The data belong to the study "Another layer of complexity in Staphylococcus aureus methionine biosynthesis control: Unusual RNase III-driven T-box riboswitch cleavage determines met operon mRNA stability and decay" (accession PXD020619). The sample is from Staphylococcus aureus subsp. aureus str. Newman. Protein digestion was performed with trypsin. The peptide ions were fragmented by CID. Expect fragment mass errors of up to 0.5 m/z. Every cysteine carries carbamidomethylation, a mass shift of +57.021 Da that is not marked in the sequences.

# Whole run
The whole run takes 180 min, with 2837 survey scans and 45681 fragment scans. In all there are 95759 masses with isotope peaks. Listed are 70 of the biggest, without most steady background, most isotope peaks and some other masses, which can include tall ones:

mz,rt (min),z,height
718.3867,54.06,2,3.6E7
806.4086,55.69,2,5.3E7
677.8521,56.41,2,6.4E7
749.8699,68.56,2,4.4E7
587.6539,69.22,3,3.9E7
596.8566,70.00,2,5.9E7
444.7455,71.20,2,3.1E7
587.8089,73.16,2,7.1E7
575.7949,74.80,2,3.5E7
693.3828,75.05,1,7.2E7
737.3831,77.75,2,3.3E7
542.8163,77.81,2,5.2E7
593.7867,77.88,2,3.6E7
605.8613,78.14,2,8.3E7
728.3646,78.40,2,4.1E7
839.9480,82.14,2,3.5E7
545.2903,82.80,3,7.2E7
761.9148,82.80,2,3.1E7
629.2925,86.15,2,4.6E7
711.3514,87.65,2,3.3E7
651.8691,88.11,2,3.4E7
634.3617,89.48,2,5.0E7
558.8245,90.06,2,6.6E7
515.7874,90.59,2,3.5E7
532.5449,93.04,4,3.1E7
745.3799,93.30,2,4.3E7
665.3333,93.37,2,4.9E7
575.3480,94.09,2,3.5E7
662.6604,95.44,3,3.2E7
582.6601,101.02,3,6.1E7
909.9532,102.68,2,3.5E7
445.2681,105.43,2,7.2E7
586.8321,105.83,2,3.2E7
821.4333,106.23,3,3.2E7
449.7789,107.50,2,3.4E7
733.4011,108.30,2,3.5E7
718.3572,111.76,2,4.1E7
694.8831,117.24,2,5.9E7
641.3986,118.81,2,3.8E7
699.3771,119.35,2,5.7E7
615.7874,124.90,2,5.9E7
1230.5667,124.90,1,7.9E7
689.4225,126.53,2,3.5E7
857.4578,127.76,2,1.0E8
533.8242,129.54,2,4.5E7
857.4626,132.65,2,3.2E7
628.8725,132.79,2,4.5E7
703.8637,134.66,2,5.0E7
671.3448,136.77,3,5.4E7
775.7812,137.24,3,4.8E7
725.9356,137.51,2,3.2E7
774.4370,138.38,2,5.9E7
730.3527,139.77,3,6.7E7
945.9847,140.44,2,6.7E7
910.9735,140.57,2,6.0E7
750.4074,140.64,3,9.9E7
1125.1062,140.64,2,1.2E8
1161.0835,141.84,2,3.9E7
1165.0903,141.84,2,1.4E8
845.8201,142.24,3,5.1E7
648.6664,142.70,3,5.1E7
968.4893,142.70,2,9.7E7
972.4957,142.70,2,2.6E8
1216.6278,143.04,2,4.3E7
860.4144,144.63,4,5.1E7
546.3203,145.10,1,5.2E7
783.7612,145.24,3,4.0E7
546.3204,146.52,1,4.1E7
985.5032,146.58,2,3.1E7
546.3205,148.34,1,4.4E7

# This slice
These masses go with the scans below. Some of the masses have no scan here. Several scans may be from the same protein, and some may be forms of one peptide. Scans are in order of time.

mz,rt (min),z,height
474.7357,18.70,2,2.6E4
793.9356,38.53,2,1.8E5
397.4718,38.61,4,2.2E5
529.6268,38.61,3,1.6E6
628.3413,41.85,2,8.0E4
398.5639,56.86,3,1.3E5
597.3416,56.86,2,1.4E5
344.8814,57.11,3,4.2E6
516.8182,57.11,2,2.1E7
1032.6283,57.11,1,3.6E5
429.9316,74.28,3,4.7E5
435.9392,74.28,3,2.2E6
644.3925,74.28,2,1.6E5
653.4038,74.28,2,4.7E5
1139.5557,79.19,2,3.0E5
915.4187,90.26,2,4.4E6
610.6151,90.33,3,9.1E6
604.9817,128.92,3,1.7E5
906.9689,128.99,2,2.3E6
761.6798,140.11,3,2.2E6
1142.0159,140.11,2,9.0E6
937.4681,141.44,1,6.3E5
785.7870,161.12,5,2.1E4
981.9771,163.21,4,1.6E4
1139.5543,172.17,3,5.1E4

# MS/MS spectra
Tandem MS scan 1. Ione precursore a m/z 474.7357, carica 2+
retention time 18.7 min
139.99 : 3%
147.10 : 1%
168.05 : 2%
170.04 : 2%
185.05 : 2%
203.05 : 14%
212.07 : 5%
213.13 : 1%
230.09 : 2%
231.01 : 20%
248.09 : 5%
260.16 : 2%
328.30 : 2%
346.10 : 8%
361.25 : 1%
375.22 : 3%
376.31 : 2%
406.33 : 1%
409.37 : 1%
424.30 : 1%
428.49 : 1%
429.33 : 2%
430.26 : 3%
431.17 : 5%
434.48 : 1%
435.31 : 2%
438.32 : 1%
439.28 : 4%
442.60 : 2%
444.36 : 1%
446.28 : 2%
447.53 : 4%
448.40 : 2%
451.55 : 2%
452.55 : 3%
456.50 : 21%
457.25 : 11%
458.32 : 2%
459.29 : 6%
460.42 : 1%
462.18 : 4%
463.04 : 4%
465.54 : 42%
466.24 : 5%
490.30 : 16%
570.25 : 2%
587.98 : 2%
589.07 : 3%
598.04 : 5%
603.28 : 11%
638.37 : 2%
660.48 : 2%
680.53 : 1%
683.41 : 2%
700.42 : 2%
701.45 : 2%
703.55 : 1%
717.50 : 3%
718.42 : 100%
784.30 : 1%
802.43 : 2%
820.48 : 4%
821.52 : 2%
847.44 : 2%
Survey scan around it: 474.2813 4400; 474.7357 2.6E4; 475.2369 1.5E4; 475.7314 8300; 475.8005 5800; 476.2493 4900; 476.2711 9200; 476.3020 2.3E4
Peptide call: TEDINQTK
Confidence in the match: 99%
Source protein: Uncharacterized protein (NCTC10702_01634, A0A380EGC0)
Matched peaks:
203.05: a(2)
231.01: b(2)
248.09: y(2)
346.10: b(3)
431.17: a(4)
459.29: b(4)
460.42: b(4) iso1
465.54: prec-H2O++
490.30: y(4)
603.28: y(5)
718.42: y(6)
847.44: y(7)

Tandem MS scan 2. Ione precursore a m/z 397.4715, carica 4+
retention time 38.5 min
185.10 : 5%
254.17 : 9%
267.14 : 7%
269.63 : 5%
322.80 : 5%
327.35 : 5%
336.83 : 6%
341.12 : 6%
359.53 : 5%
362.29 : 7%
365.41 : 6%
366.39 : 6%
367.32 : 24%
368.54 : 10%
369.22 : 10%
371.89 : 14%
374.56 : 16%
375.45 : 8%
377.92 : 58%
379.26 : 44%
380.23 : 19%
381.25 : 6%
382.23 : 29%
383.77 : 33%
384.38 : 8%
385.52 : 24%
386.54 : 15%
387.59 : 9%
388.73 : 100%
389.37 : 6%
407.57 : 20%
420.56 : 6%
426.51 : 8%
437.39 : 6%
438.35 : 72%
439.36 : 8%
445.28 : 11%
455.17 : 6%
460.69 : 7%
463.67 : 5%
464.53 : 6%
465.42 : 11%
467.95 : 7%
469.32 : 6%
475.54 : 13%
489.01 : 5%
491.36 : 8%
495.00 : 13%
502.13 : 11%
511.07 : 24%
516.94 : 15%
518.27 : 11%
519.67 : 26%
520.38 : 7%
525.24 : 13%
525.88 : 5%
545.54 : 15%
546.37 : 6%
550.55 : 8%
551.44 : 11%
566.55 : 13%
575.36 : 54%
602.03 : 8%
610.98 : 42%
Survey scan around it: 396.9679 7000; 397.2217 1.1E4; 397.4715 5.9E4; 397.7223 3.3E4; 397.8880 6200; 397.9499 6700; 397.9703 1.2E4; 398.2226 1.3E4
Peptide call: SK[Label:13C(6)15N(2)]ADQDK[Label:13C(6)15N(2)]MTQALVK[Label:13C(6)15N(2)]
Confidence in the match: 99%
Source protein: Elongation factor G (fusA, P68790)
Matched peaks:
254.17: y(2)
367.32: y(3)
438.35: y(4)
439.36: y(4) iso1
467.95: y(8)++
525.24: y(9)++
566.55: y(5) or b(10)-H2O++
575.36: b(10)++
610.98: b(11)++

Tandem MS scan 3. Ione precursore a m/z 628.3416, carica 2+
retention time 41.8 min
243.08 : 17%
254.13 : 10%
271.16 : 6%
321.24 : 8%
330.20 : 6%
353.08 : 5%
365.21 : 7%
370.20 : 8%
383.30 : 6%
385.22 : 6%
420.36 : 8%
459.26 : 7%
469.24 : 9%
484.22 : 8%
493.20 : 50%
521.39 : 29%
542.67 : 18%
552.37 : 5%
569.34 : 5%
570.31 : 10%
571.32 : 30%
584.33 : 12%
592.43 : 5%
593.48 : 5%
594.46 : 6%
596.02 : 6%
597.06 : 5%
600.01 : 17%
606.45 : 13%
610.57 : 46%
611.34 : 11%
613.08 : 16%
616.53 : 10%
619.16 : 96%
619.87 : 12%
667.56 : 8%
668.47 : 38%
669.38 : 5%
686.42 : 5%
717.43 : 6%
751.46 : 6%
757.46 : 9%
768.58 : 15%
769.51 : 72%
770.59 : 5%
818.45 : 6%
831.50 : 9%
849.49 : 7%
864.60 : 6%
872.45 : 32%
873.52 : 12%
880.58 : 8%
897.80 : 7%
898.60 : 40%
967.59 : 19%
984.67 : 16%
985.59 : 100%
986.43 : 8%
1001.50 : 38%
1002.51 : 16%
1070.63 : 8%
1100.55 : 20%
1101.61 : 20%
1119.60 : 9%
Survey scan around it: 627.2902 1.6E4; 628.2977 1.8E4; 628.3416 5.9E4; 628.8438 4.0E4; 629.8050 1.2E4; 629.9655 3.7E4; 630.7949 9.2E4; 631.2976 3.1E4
Peptide call: GGGVSETFTVR[Label:13C(6)15N(4)]K[Label:13C(6)15N(2)]
Confidence in the match: 99%
Source protein: Large ribosomal subunit protein bL19 (rplS, A6QGE1)
Matched peaks:
254.13: b(4)-NH3
271.16: b(4)
321.24: y(2)
330.20: a(5)
385.22: y(6)++
420.36: y(3)
459.26: a(6)
469.24: b(6)-H2O
493.20: y(8)++
521.39: y(4)
570.31: b(7)-H2O
571.32: y(10)++ or b(7)-NH3
600.01: y(11)++
619.16: prec-H2O++
668.47: y(5)
669.38: y(5) iso1
717.43: b(8)-H2O
751.46: y(6)-H2O
769.51: y(6)
770.59: y(6) iso1
818.45: b(9)-H2O
880.58: y(7)-H2O
898.60: y(7)
967.59: y(8)-H2O
985.59: y(8)
986.43: y(8) iso1
1101.61: b(11)

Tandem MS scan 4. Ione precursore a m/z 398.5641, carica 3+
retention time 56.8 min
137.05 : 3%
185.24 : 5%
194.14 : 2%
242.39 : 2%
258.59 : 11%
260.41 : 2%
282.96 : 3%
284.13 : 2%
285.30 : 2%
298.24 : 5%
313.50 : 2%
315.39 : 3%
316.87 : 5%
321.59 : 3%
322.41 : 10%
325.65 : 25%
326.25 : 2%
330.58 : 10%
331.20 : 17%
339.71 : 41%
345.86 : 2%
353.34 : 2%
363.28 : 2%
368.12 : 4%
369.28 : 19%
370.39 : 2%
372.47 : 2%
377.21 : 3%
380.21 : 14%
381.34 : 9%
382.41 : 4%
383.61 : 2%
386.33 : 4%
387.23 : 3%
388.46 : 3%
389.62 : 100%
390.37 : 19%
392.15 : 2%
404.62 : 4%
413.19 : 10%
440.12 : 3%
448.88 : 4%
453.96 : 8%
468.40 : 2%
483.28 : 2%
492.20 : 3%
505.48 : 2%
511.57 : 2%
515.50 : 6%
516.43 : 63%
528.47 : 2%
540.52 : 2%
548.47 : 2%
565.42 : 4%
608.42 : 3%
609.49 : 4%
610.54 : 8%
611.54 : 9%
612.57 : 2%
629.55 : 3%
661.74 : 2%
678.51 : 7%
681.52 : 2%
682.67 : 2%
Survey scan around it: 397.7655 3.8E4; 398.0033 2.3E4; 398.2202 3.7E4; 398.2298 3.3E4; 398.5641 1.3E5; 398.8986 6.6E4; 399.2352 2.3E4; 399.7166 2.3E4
Peptide call: GK[Label:13C(6)15N(2)]QNELFAIR[Label:13C(6)15N(4)]
Confidence in the match: 99%
Source protein: Uncharacterized protein (NWMN_0141, A0A0H3KA49)
Matched peaks:
185.24: y(1)
298.24: y(2)
315.39: y(5)++
322.41: b(3)
339.71: b(6)++
369.28: y(3)
370.39: y(3) iso1
413.19: b(7)++
448.88: b(8)++
516.43: y(4)
565.42: b(5)
629.55: y(5)
678.51: b(6)

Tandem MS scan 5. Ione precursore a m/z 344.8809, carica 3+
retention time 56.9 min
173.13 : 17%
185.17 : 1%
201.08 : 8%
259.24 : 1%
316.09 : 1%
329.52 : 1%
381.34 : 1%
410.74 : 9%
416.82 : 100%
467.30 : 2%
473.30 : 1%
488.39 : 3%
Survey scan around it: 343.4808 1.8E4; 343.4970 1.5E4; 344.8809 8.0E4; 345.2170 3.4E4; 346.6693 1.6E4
Peptide call: SIAEDIIK[Label:13C(6)15N(2)]K[Label:13C(6)15N(2)]
Confidence in the match: 99%
Source protein: Elongation factor G (fusA, P68790)
Matched peaks:
173.13: a(2)
201.08: b(2) or b(4)++
416.82: y(7)++

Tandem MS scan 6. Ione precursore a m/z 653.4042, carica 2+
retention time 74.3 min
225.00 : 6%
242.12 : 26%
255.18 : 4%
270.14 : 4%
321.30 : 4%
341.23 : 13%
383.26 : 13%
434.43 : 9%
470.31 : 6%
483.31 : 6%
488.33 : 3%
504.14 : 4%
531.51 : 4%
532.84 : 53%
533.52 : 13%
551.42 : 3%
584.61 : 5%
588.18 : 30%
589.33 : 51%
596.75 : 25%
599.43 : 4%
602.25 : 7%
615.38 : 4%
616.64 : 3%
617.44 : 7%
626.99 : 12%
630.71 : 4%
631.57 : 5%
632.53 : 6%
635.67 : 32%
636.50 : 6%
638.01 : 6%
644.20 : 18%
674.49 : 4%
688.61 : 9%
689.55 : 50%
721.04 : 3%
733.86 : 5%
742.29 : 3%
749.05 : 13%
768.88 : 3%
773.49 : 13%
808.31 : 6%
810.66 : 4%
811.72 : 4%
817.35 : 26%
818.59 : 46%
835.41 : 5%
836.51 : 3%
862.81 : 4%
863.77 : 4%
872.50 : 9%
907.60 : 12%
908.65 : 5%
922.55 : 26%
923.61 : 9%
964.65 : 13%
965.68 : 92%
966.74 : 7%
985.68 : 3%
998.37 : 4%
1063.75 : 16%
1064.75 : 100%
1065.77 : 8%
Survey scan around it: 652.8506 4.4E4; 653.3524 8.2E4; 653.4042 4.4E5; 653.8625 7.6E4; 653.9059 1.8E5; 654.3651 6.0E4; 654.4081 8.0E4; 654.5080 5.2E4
Peptide call: IQVFEGVVIK[Label:13C(6)15N(2)]R[Label:13C(6)15N(4)]
Confidence in the match: 99%
Source protein: Large ribosomal subunit protein bL19 (rplS, A6QGE1)
Matched peaks:
242.12: b(2)
321.30: y(2)
341.23: b(3)
434.43: y(3)
470.31: b(4)-H2O
488.33: b(4)
532.84: y(9)++
533.52: y(4)
599.43: b(5)-H2O
617.44: b(5)
632.53: y(5)
674.49: b(6)
689.55: y(6)
773.49: b(7)
818.59: y(7)
872.50: b(8)
965.68: y(8)
966.74: y(8) iso1
985.68: b(9)
1064.75: y(9)
1065.77: y(9) iso1

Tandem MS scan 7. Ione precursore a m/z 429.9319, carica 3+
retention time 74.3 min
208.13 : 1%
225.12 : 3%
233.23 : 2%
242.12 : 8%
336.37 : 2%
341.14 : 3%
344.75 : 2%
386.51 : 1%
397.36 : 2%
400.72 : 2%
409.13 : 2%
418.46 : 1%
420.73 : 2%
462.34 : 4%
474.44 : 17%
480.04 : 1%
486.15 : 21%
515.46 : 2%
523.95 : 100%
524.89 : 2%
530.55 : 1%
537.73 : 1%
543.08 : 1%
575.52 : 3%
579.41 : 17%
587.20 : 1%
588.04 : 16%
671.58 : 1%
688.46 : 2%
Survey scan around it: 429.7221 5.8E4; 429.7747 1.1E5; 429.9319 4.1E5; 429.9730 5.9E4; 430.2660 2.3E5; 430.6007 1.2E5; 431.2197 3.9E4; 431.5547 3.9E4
Relative to scan 6, this peptide measures about 18.02 Da lighter. Shared peaks include that scan's b(2) and b(3). Moved by the same mass, divided by the ion's charge: that scan's y(9)++ to 523.95.
Peptide call: IQVFEGVVIKR
Confidence in the match: 99%
Source protein: Large ribosomal subunit protein bL19 (rplS, A6QGE1)
Matched peaks:
225.12: b(2)-NH3
242.12: b(2)
336.37: y(6)++
341.14: b(3)
474.44: y(8)++
523.95: y(9)++
588.04: y(10)++

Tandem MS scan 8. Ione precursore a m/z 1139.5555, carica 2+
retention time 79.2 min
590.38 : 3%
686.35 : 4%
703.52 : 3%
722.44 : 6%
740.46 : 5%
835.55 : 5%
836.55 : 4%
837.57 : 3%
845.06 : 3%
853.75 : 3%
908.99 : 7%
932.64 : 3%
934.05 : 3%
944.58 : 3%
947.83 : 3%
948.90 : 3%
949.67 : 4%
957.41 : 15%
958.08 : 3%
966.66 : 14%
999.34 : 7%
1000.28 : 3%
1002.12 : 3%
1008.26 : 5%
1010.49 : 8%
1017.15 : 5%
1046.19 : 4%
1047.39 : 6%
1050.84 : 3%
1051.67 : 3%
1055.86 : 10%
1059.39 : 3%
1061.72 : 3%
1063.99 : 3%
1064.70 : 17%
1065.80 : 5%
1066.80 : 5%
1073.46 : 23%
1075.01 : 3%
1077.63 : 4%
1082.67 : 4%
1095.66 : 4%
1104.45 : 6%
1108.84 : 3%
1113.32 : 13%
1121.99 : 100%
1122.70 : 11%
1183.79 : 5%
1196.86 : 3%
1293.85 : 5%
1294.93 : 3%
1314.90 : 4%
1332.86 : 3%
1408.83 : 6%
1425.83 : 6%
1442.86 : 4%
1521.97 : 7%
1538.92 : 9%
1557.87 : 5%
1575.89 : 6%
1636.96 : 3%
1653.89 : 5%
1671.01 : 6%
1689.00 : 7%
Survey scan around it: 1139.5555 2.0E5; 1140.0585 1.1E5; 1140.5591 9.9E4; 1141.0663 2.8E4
Peptide call: EEK[Label:13C(6)15N(2)]TEDINQTK[Label:13C(6)15N(2)]QDIQDTLN
Confidence in the match: 99%
Source protein: Uncharacterized protein (NCTC10702_01634, A0A380EGC0)
Matched peaks:
590.38: y(5)
703.52: y(6)
722.44: b(6)-H2O
740.46: b(6)
835.55: b(7)-H2O
949.67: b(8)-H2O
966.66: b(16)++
1064.70: y(9)-H2O
1065.80: y(9)-H2O iso1
1073.46: b(18)++
1077.63: b(9)-H2O
1082.67: y(9)
1095.66: b(9)
1183.79: y(10)
1293.85: y(11)-H2O
1294.93: y(11)-H2O iso1
1332.86: b(11)
1408.83: y(12)-NH3
1425.83: y(12)
1442.86: b(12)-H2O
1521.97: y(13)-NH3
1538.92: y(13)
1557.87: b(13)-H2O
1575.89: b(13)
1636.96: y(14)-NH3
1653.89: y(14)
1671.01: b(14)-H2O
1689.00: b(14)

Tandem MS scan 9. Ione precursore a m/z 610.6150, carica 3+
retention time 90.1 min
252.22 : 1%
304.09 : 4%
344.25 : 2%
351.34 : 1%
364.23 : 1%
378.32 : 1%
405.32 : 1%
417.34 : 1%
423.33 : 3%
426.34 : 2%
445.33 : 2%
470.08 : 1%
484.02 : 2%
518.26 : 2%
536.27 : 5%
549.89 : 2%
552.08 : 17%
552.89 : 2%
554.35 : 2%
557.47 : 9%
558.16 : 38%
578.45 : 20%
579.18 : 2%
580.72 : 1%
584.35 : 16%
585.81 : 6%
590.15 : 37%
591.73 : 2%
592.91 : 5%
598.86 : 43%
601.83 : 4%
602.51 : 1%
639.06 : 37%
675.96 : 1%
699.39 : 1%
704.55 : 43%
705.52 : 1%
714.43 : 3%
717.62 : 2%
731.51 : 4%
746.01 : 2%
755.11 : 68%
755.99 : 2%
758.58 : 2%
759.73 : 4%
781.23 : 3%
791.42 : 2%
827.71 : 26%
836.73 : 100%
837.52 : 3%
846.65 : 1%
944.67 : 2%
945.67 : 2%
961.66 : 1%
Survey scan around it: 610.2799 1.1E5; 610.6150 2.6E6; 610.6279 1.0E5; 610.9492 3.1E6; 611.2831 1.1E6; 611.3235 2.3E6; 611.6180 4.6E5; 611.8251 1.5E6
Peptide call: GTYTMYFDHYAEVPK[Label:13C(6)15N(2)]
Confidence in the match: 99%
Source protein: Elongation factor G (fusA, P68790)
Matched peaks:
304.09: b(3)-H2O
423.33: b(4)
484.02: y(8)++
536.27: b(5)-H2O
552.08: y(13)-H2O+++
554.35: b(5)
557.47: y(9)++
558.16: y(13)+++
639.06: y(10)++
704.55: y(11)++
714.43: y(6)
731.51: b(12)-H2O++
755.11: y(12)++
827.71: y(13)-H2O++ or y(13)-NH3++
836.73: y(13)++

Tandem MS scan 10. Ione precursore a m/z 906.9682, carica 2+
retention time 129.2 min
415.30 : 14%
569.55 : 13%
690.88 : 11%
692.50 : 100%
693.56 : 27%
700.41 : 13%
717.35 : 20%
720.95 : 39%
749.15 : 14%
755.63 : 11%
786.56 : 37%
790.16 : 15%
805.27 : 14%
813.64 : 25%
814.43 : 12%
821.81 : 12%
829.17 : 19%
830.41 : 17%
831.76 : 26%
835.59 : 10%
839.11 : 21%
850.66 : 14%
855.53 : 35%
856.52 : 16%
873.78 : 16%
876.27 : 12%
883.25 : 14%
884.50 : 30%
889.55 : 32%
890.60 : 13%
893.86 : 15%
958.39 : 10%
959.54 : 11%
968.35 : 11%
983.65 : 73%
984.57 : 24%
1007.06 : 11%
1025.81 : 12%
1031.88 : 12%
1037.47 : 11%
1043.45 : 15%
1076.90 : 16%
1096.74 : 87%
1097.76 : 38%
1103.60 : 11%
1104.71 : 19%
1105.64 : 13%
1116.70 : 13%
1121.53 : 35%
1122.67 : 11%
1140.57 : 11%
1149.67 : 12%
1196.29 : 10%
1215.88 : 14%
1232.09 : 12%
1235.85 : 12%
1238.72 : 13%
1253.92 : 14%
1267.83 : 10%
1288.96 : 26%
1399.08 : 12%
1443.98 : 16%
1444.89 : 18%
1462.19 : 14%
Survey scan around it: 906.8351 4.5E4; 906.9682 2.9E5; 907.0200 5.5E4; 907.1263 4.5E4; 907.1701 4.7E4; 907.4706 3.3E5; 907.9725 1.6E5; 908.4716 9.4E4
Peptide call: DAMENGVLAGYPLIDVK[Label:13C(6)15N(2)]
Confidence in the match: 85%
Source protein: Elongation factor G (fusA, P68790)
Matched peaks:
692.50: y(6)
693.56: y(6) iso1
700.41: b(7)-NH3
717.35: b(7)
855.53: y(7)
856.52: y(7) iso1
884.50: b(9)-NH3
958.39: b(10)
983.65: y(9)
984.57: y(9) iso1
1096.74: y(10)
1097.76: y(10) iso1
1103.60: b(11)-H2O
1121.53: b(11)
1122.67: b(11) iso1
1444.89: b(14)

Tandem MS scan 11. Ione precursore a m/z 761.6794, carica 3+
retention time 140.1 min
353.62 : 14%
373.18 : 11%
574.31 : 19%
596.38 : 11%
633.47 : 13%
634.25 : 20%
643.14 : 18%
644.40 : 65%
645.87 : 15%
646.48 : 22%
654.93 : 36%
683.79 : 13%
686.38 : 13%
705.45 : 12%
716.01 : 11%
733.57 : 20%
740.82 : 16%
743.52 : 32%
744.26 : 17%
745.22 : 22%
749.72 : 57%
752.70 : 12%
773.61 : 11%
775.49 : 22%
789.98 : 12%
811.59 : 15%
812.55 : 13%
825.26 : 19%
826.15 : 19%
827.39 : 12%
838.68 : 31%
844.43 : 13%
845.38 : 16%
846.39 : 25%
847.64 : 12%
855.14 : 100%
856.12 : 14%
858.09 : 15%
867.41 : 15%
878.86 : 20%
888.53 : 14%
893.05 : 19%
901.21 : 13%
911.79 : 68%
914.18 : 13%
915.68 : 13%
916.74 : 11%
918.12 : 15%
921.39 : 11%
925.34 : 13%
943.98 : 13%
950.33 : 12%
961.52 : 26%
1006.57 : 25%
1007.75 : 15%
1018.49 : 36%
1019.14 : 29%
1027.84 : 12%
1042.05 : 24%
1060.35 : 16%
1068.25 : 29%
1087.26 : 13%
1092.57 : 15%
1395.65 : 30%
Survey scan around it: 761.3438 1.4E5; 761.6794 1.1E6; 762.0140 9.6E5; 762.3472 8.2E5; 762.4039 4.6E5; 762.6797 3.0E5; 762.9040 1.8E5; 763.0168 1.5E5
Peptide call: VTIEMPEEYMGDIMGDVTSR[Label:13C(6)15N(4)]
Confidence in the match: 90%
Source protein: Elongation factor G (fusA, P68790)
Matched peaks:
373.18: y(3)
574.31: b(5)
596.38: y(11)++
644.40: y(6)
775.49: y(7)
811.59: b(14)-H2O++
855.14: y(15)++
888.53: y(8)
921.39: y(16)++
1006.57: b(18)++
1042.05: y(18)++
1092.57: b(9) or y(19)++
1395.65: b(12)

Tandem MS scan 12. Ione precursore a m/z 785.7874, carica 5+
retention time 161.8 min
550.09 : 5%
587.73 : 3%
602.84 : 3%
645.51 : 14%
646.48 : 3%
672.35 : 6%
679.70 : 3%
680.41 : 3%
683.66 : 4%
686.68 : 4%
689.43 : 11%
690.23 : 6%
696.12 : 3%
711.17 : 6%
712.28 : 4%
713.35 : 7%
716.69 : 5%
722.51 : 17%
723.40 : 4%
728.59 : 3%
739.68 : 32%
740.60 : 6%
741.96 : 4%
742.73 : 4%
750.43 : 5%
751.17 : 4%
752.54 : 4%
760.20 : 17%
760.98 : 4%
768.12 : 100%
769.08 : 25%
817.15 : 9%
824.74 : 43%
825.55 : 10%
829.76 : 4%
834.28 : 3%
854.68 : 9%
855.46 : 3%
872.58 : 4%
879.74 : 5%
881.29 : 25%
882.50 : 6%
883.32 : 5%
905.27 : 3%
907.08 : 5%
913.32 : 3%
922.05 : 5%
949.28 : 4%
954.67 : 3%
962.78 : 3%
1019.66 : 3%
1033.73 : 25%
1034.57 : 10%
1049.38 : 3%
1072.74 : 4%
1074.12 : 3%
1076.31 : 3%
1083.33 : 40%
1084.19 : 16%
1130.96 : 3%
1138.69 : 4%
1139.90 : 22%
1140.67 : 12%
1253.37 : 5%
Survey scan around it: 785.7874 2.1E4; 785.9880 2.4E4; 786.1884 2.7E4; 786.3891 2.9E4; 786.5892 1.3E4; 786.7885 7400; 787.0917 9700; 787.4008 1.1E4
Peptide call: LQEEDPTFHAHTDEETGQVIIGGMGELHLDILVDR[Label:13C(6)15N(4)]
Confidence in the match: 85%
Source protein: Elongation factor G (fusA, P68790)
Matched peaks:
645.51: y(11)++
689.43: b(18)+++
722.51: b(19)+++ or y(6)-H2O
739.68: y(13)++
760.20: b(20)+++
768.12: y(14)++
817.15: b(22)+++ or b(14)-H2O++
824.74: y(15)++
881.29: y(16)++ or b(15)-H2O++
1033.73: b(18)++
1083.33: b(19)++
1139.90: b(20)++

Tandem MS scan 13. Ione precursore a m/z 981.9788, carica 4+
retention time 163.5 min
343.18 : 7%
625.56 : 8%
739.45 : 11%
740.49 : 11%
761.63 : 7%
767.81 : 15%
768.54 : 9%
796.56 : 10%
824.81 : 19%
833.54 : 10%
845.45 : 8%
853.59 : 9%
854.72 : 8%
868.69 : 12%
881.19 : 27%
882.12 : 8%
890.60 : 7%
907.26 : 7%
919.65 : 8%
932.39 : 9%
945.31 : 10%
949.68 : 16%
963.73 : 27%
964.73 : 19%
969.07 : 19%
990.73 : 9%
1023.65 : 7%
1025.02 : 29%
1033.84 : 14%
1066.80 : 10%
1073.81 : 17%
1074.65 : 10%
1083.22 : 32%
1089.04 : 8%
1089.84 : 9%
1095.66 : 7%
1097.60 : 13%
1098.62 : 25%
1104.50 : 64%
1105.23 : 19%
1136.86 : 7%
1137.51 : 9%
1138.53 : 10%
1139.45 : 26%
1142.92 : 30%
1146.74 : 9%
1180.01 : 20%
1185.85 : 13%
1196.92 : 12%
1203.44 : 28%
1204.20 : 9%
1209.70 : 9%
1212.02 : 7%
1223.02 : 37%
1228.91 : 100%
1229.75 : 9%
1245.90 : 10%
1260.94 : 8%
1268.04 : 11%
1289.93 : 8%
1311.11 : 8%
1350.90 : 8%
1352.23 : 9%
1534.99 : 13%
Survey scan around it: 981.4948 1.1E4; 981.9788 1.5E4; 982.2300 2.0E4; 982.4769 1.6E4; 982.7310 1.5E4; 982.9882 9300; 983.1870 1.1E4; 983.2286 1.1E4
The same neutral mass as scan 12, at another charge, but 2 min later. The peaks in common include scan 12's b(18)++, b(19)++, b(20)++ and y(13)++.
Peptide call: LQEEDPTFHAHTDEETGQVIIGGMGELHLDILVDR[Label:13C(6)15N(4)]
Confidence in the match: 99%
Source protein: Elongation factor G (fusA, P68790)
Matched peaks:
343.18: a(3)
625.56: y(5)
739.45: y(13)++
740.49: y(6)
761.63: b(13)++
853.59: y(7)
881.19: y(16)++
890.60: b(15)++
990.73: y(8)
1033.84: b(18)++
1073.81: y(20)++
1083.22: b(19)++
1097.60: b(9)
1104.50: y(30)+++
1138.53: y(21)++ or b(31)+++
1139.45: b(20)++
1142.92: y(31)+++
1185.85: y(32)+++
1223.02: y(33)-H2O+++ or y(33)-NH3+++
1228.91: y(33)+++
1289.93: y(11)
1311.11: y(24)++
1534.99: y(14)

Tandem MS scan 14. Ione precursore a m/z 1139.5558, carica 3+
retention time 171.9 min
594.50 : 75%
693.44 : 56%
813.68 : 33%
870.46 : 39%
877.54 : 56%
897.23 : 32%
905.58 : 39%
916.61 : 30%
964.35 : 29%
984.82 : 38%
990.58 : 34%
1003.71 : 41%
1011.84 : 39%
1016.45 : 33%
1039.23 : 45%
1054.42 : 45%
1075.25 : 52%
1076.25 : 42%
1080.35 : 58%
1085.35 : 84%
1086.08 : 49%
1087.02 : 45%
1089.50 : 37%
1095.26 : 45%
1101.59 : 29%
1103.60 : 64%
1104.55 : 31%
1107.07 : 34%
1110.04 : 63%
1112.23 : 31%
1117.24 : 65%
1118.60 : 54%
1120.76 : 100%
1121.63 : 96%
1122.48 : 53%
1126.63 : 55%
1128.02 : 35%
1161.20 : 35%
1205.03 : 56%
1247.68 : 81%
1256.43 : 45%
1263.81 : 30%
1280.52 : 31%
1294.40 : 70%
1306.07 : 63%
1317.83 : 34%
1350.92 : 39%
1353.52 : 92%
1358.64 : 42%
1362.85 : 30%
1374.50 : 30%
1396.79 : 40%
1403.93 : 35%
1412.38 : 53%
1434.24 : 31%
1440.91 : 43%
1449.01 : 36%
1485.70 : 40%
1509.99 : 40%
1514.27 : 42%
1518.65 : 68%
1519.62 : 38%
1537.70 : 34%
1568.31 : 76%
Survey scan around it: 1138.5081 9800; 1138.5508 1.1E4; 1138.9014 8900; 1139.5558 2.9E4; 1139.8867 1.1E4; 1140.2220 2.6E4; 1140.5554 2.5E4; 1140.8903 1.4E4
Peptide call: GQYGDVHIEFTPNETGAGFEFENAIVGGVVPR[Label:13C(6)15N(4)]
Confidence in the match: 90%
Source protein: Elongation factor G (fusA, P68790)
Matched peaks:
594.50: y(6)
693.44: y(7)
870.46: b(8)
877.54: y(9)
1120.76: y(11)
1247.68: b(11)
1306.07: b(24)++
1362.85: b(25)++
1396.79: y(13)
1412.38: b(26)++
1440.91: b(27)++
1449.01: y(27)++
1568.31: b(30)++

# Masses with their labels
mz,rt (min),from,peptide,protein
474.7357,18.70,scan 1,TEDINQTK,Uncharacterized protein (A0A380EGC0)
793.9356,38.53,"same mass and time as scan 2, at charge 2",SK[Label:13C(6)15N(2)]ADQDK[Label:13C(6)15N(2)]MTQALVK[Label:13C(6)15N(2)],fusA
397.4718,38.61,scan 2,SK[Label:13C(6)15N(2)]ADQDK[Label:13C(6)15N(2)]MTQALVK[Label:13C(6)15N(2)],fusA
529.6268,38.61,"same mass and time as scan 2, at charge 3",SK[Label:13C(6)15N(2)]ADQDK[Label:13C(6)15N(2)]MTQALVK[Label:13C(6)15N(2)],fusA
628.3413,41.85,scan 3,GGGVSETFTVR[Label:13C(6)15N(4)]K[Label:13C(6)15N(2)],rplS
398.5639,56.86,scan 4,GK[Label:13C(6)15N(2)]QNELFAIR[Label:13C(6)15N(4)],Uncharacterized protein (A0A0H3KA49)
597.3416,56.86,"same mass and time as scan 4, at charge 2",GK[Label:13C(6)15N(2)]QNELFAIR[Label:13C(6)15N(4)],Uncharacterized protein (A0A0H3KA49)
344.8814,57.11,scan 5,SIAEDIIK[Label:13C(6)15N(2)]K[Label:13C(6)15N(2)],fusA
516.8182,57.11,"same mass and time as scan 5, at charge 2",SIAEDIIK[Label:13C(6)15N(2)]K[Label:13C(6)15N(2)],fusA
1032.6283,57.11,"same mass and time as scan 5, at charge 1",SIAEDIIK[Label:13C(6)15N(2)]K[Label:13C(6)15N(2)],fusA
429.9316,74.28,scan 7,IQVFEGVVIKR,rplS
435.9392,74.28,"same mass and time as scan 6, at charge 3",IQVFEGVVIK[Label:13C(6)15N(2)]R[Label:13C(6)15N(4)],rplS
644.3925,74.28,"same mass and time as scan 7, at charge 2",IQVFEGVVIKR,rplS
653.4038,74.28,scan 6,IQVFEGVVIK[Label:13C(6)15N(2)]R[Label:13C(6)15N(4)],rplS
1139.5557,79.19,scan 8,EEK[Label:13C(6)15N(2)]TEDINQTK[Label:13C(6)15N(2)]QDIQDTLN,Uncharacterized protein (A0A380EGC0)
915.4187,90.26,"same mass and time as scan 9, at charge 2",GTYTMYFDHYAEVPK[Label:13C(6)15N(2)],fusA
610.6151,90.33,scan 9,GTYTMYFDHYAEVPK[Label:13C(6)15N(2)],fusA
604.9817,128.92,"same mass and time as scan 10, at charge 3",DAMENGVLAGYPLIDVK[Label:13C(6)15N(2)],fusA
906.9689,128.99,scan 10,DAMENGVLAGYPLIDVK[Label:13C(6)15N(2)],fusA
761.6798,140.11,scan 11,VTIEMPEEYMGDIMGDVTSR[Label:13C(6)15N(4)],fusA
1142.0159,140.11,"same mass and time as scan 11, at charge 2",VTIEMPEEYMGDIMGDVTSR[Label:13C(6)15N(4)],fusA
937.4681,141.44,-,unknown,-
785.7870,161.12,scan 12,LQEEDPTFHAHTDEETGQVIIGGMGELHLDILVDR[Label:13C(6)15N(4)],fusA
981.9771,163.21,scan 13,LQEEDPTFHAHTDEETGQVIIGGMGELHLDILVDR[Label:13C(6)15N(4)],fusA
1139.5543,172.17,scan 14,GQYGDVHIEFTPNETGAGFEFENAIVGGVVPR[Label:13C(6)15N(4)],fusA

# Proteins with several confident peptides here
- Scans 1 and 8: 2 peptides of Uncharacterized protein (NCTC10702_01634, A0A380EGC0). These scans cover residues 26-44 of its 44 residues.
- Scans 2, 5, 9, 10, 11, 12, 13 and 14: 7 peptides of Elongation factor G (fusA, P68790). These scans cover residues 416-464, 504-535, 547-563, 607-626 and 666-689 of its 693 residues.
- Scans 3, 6 and 7: 2 peptides of Large ribosomal subunit protein bL19 (rplS, A6QGE1). These scans cover residues 42-52 and 54-65 of its 116 residues.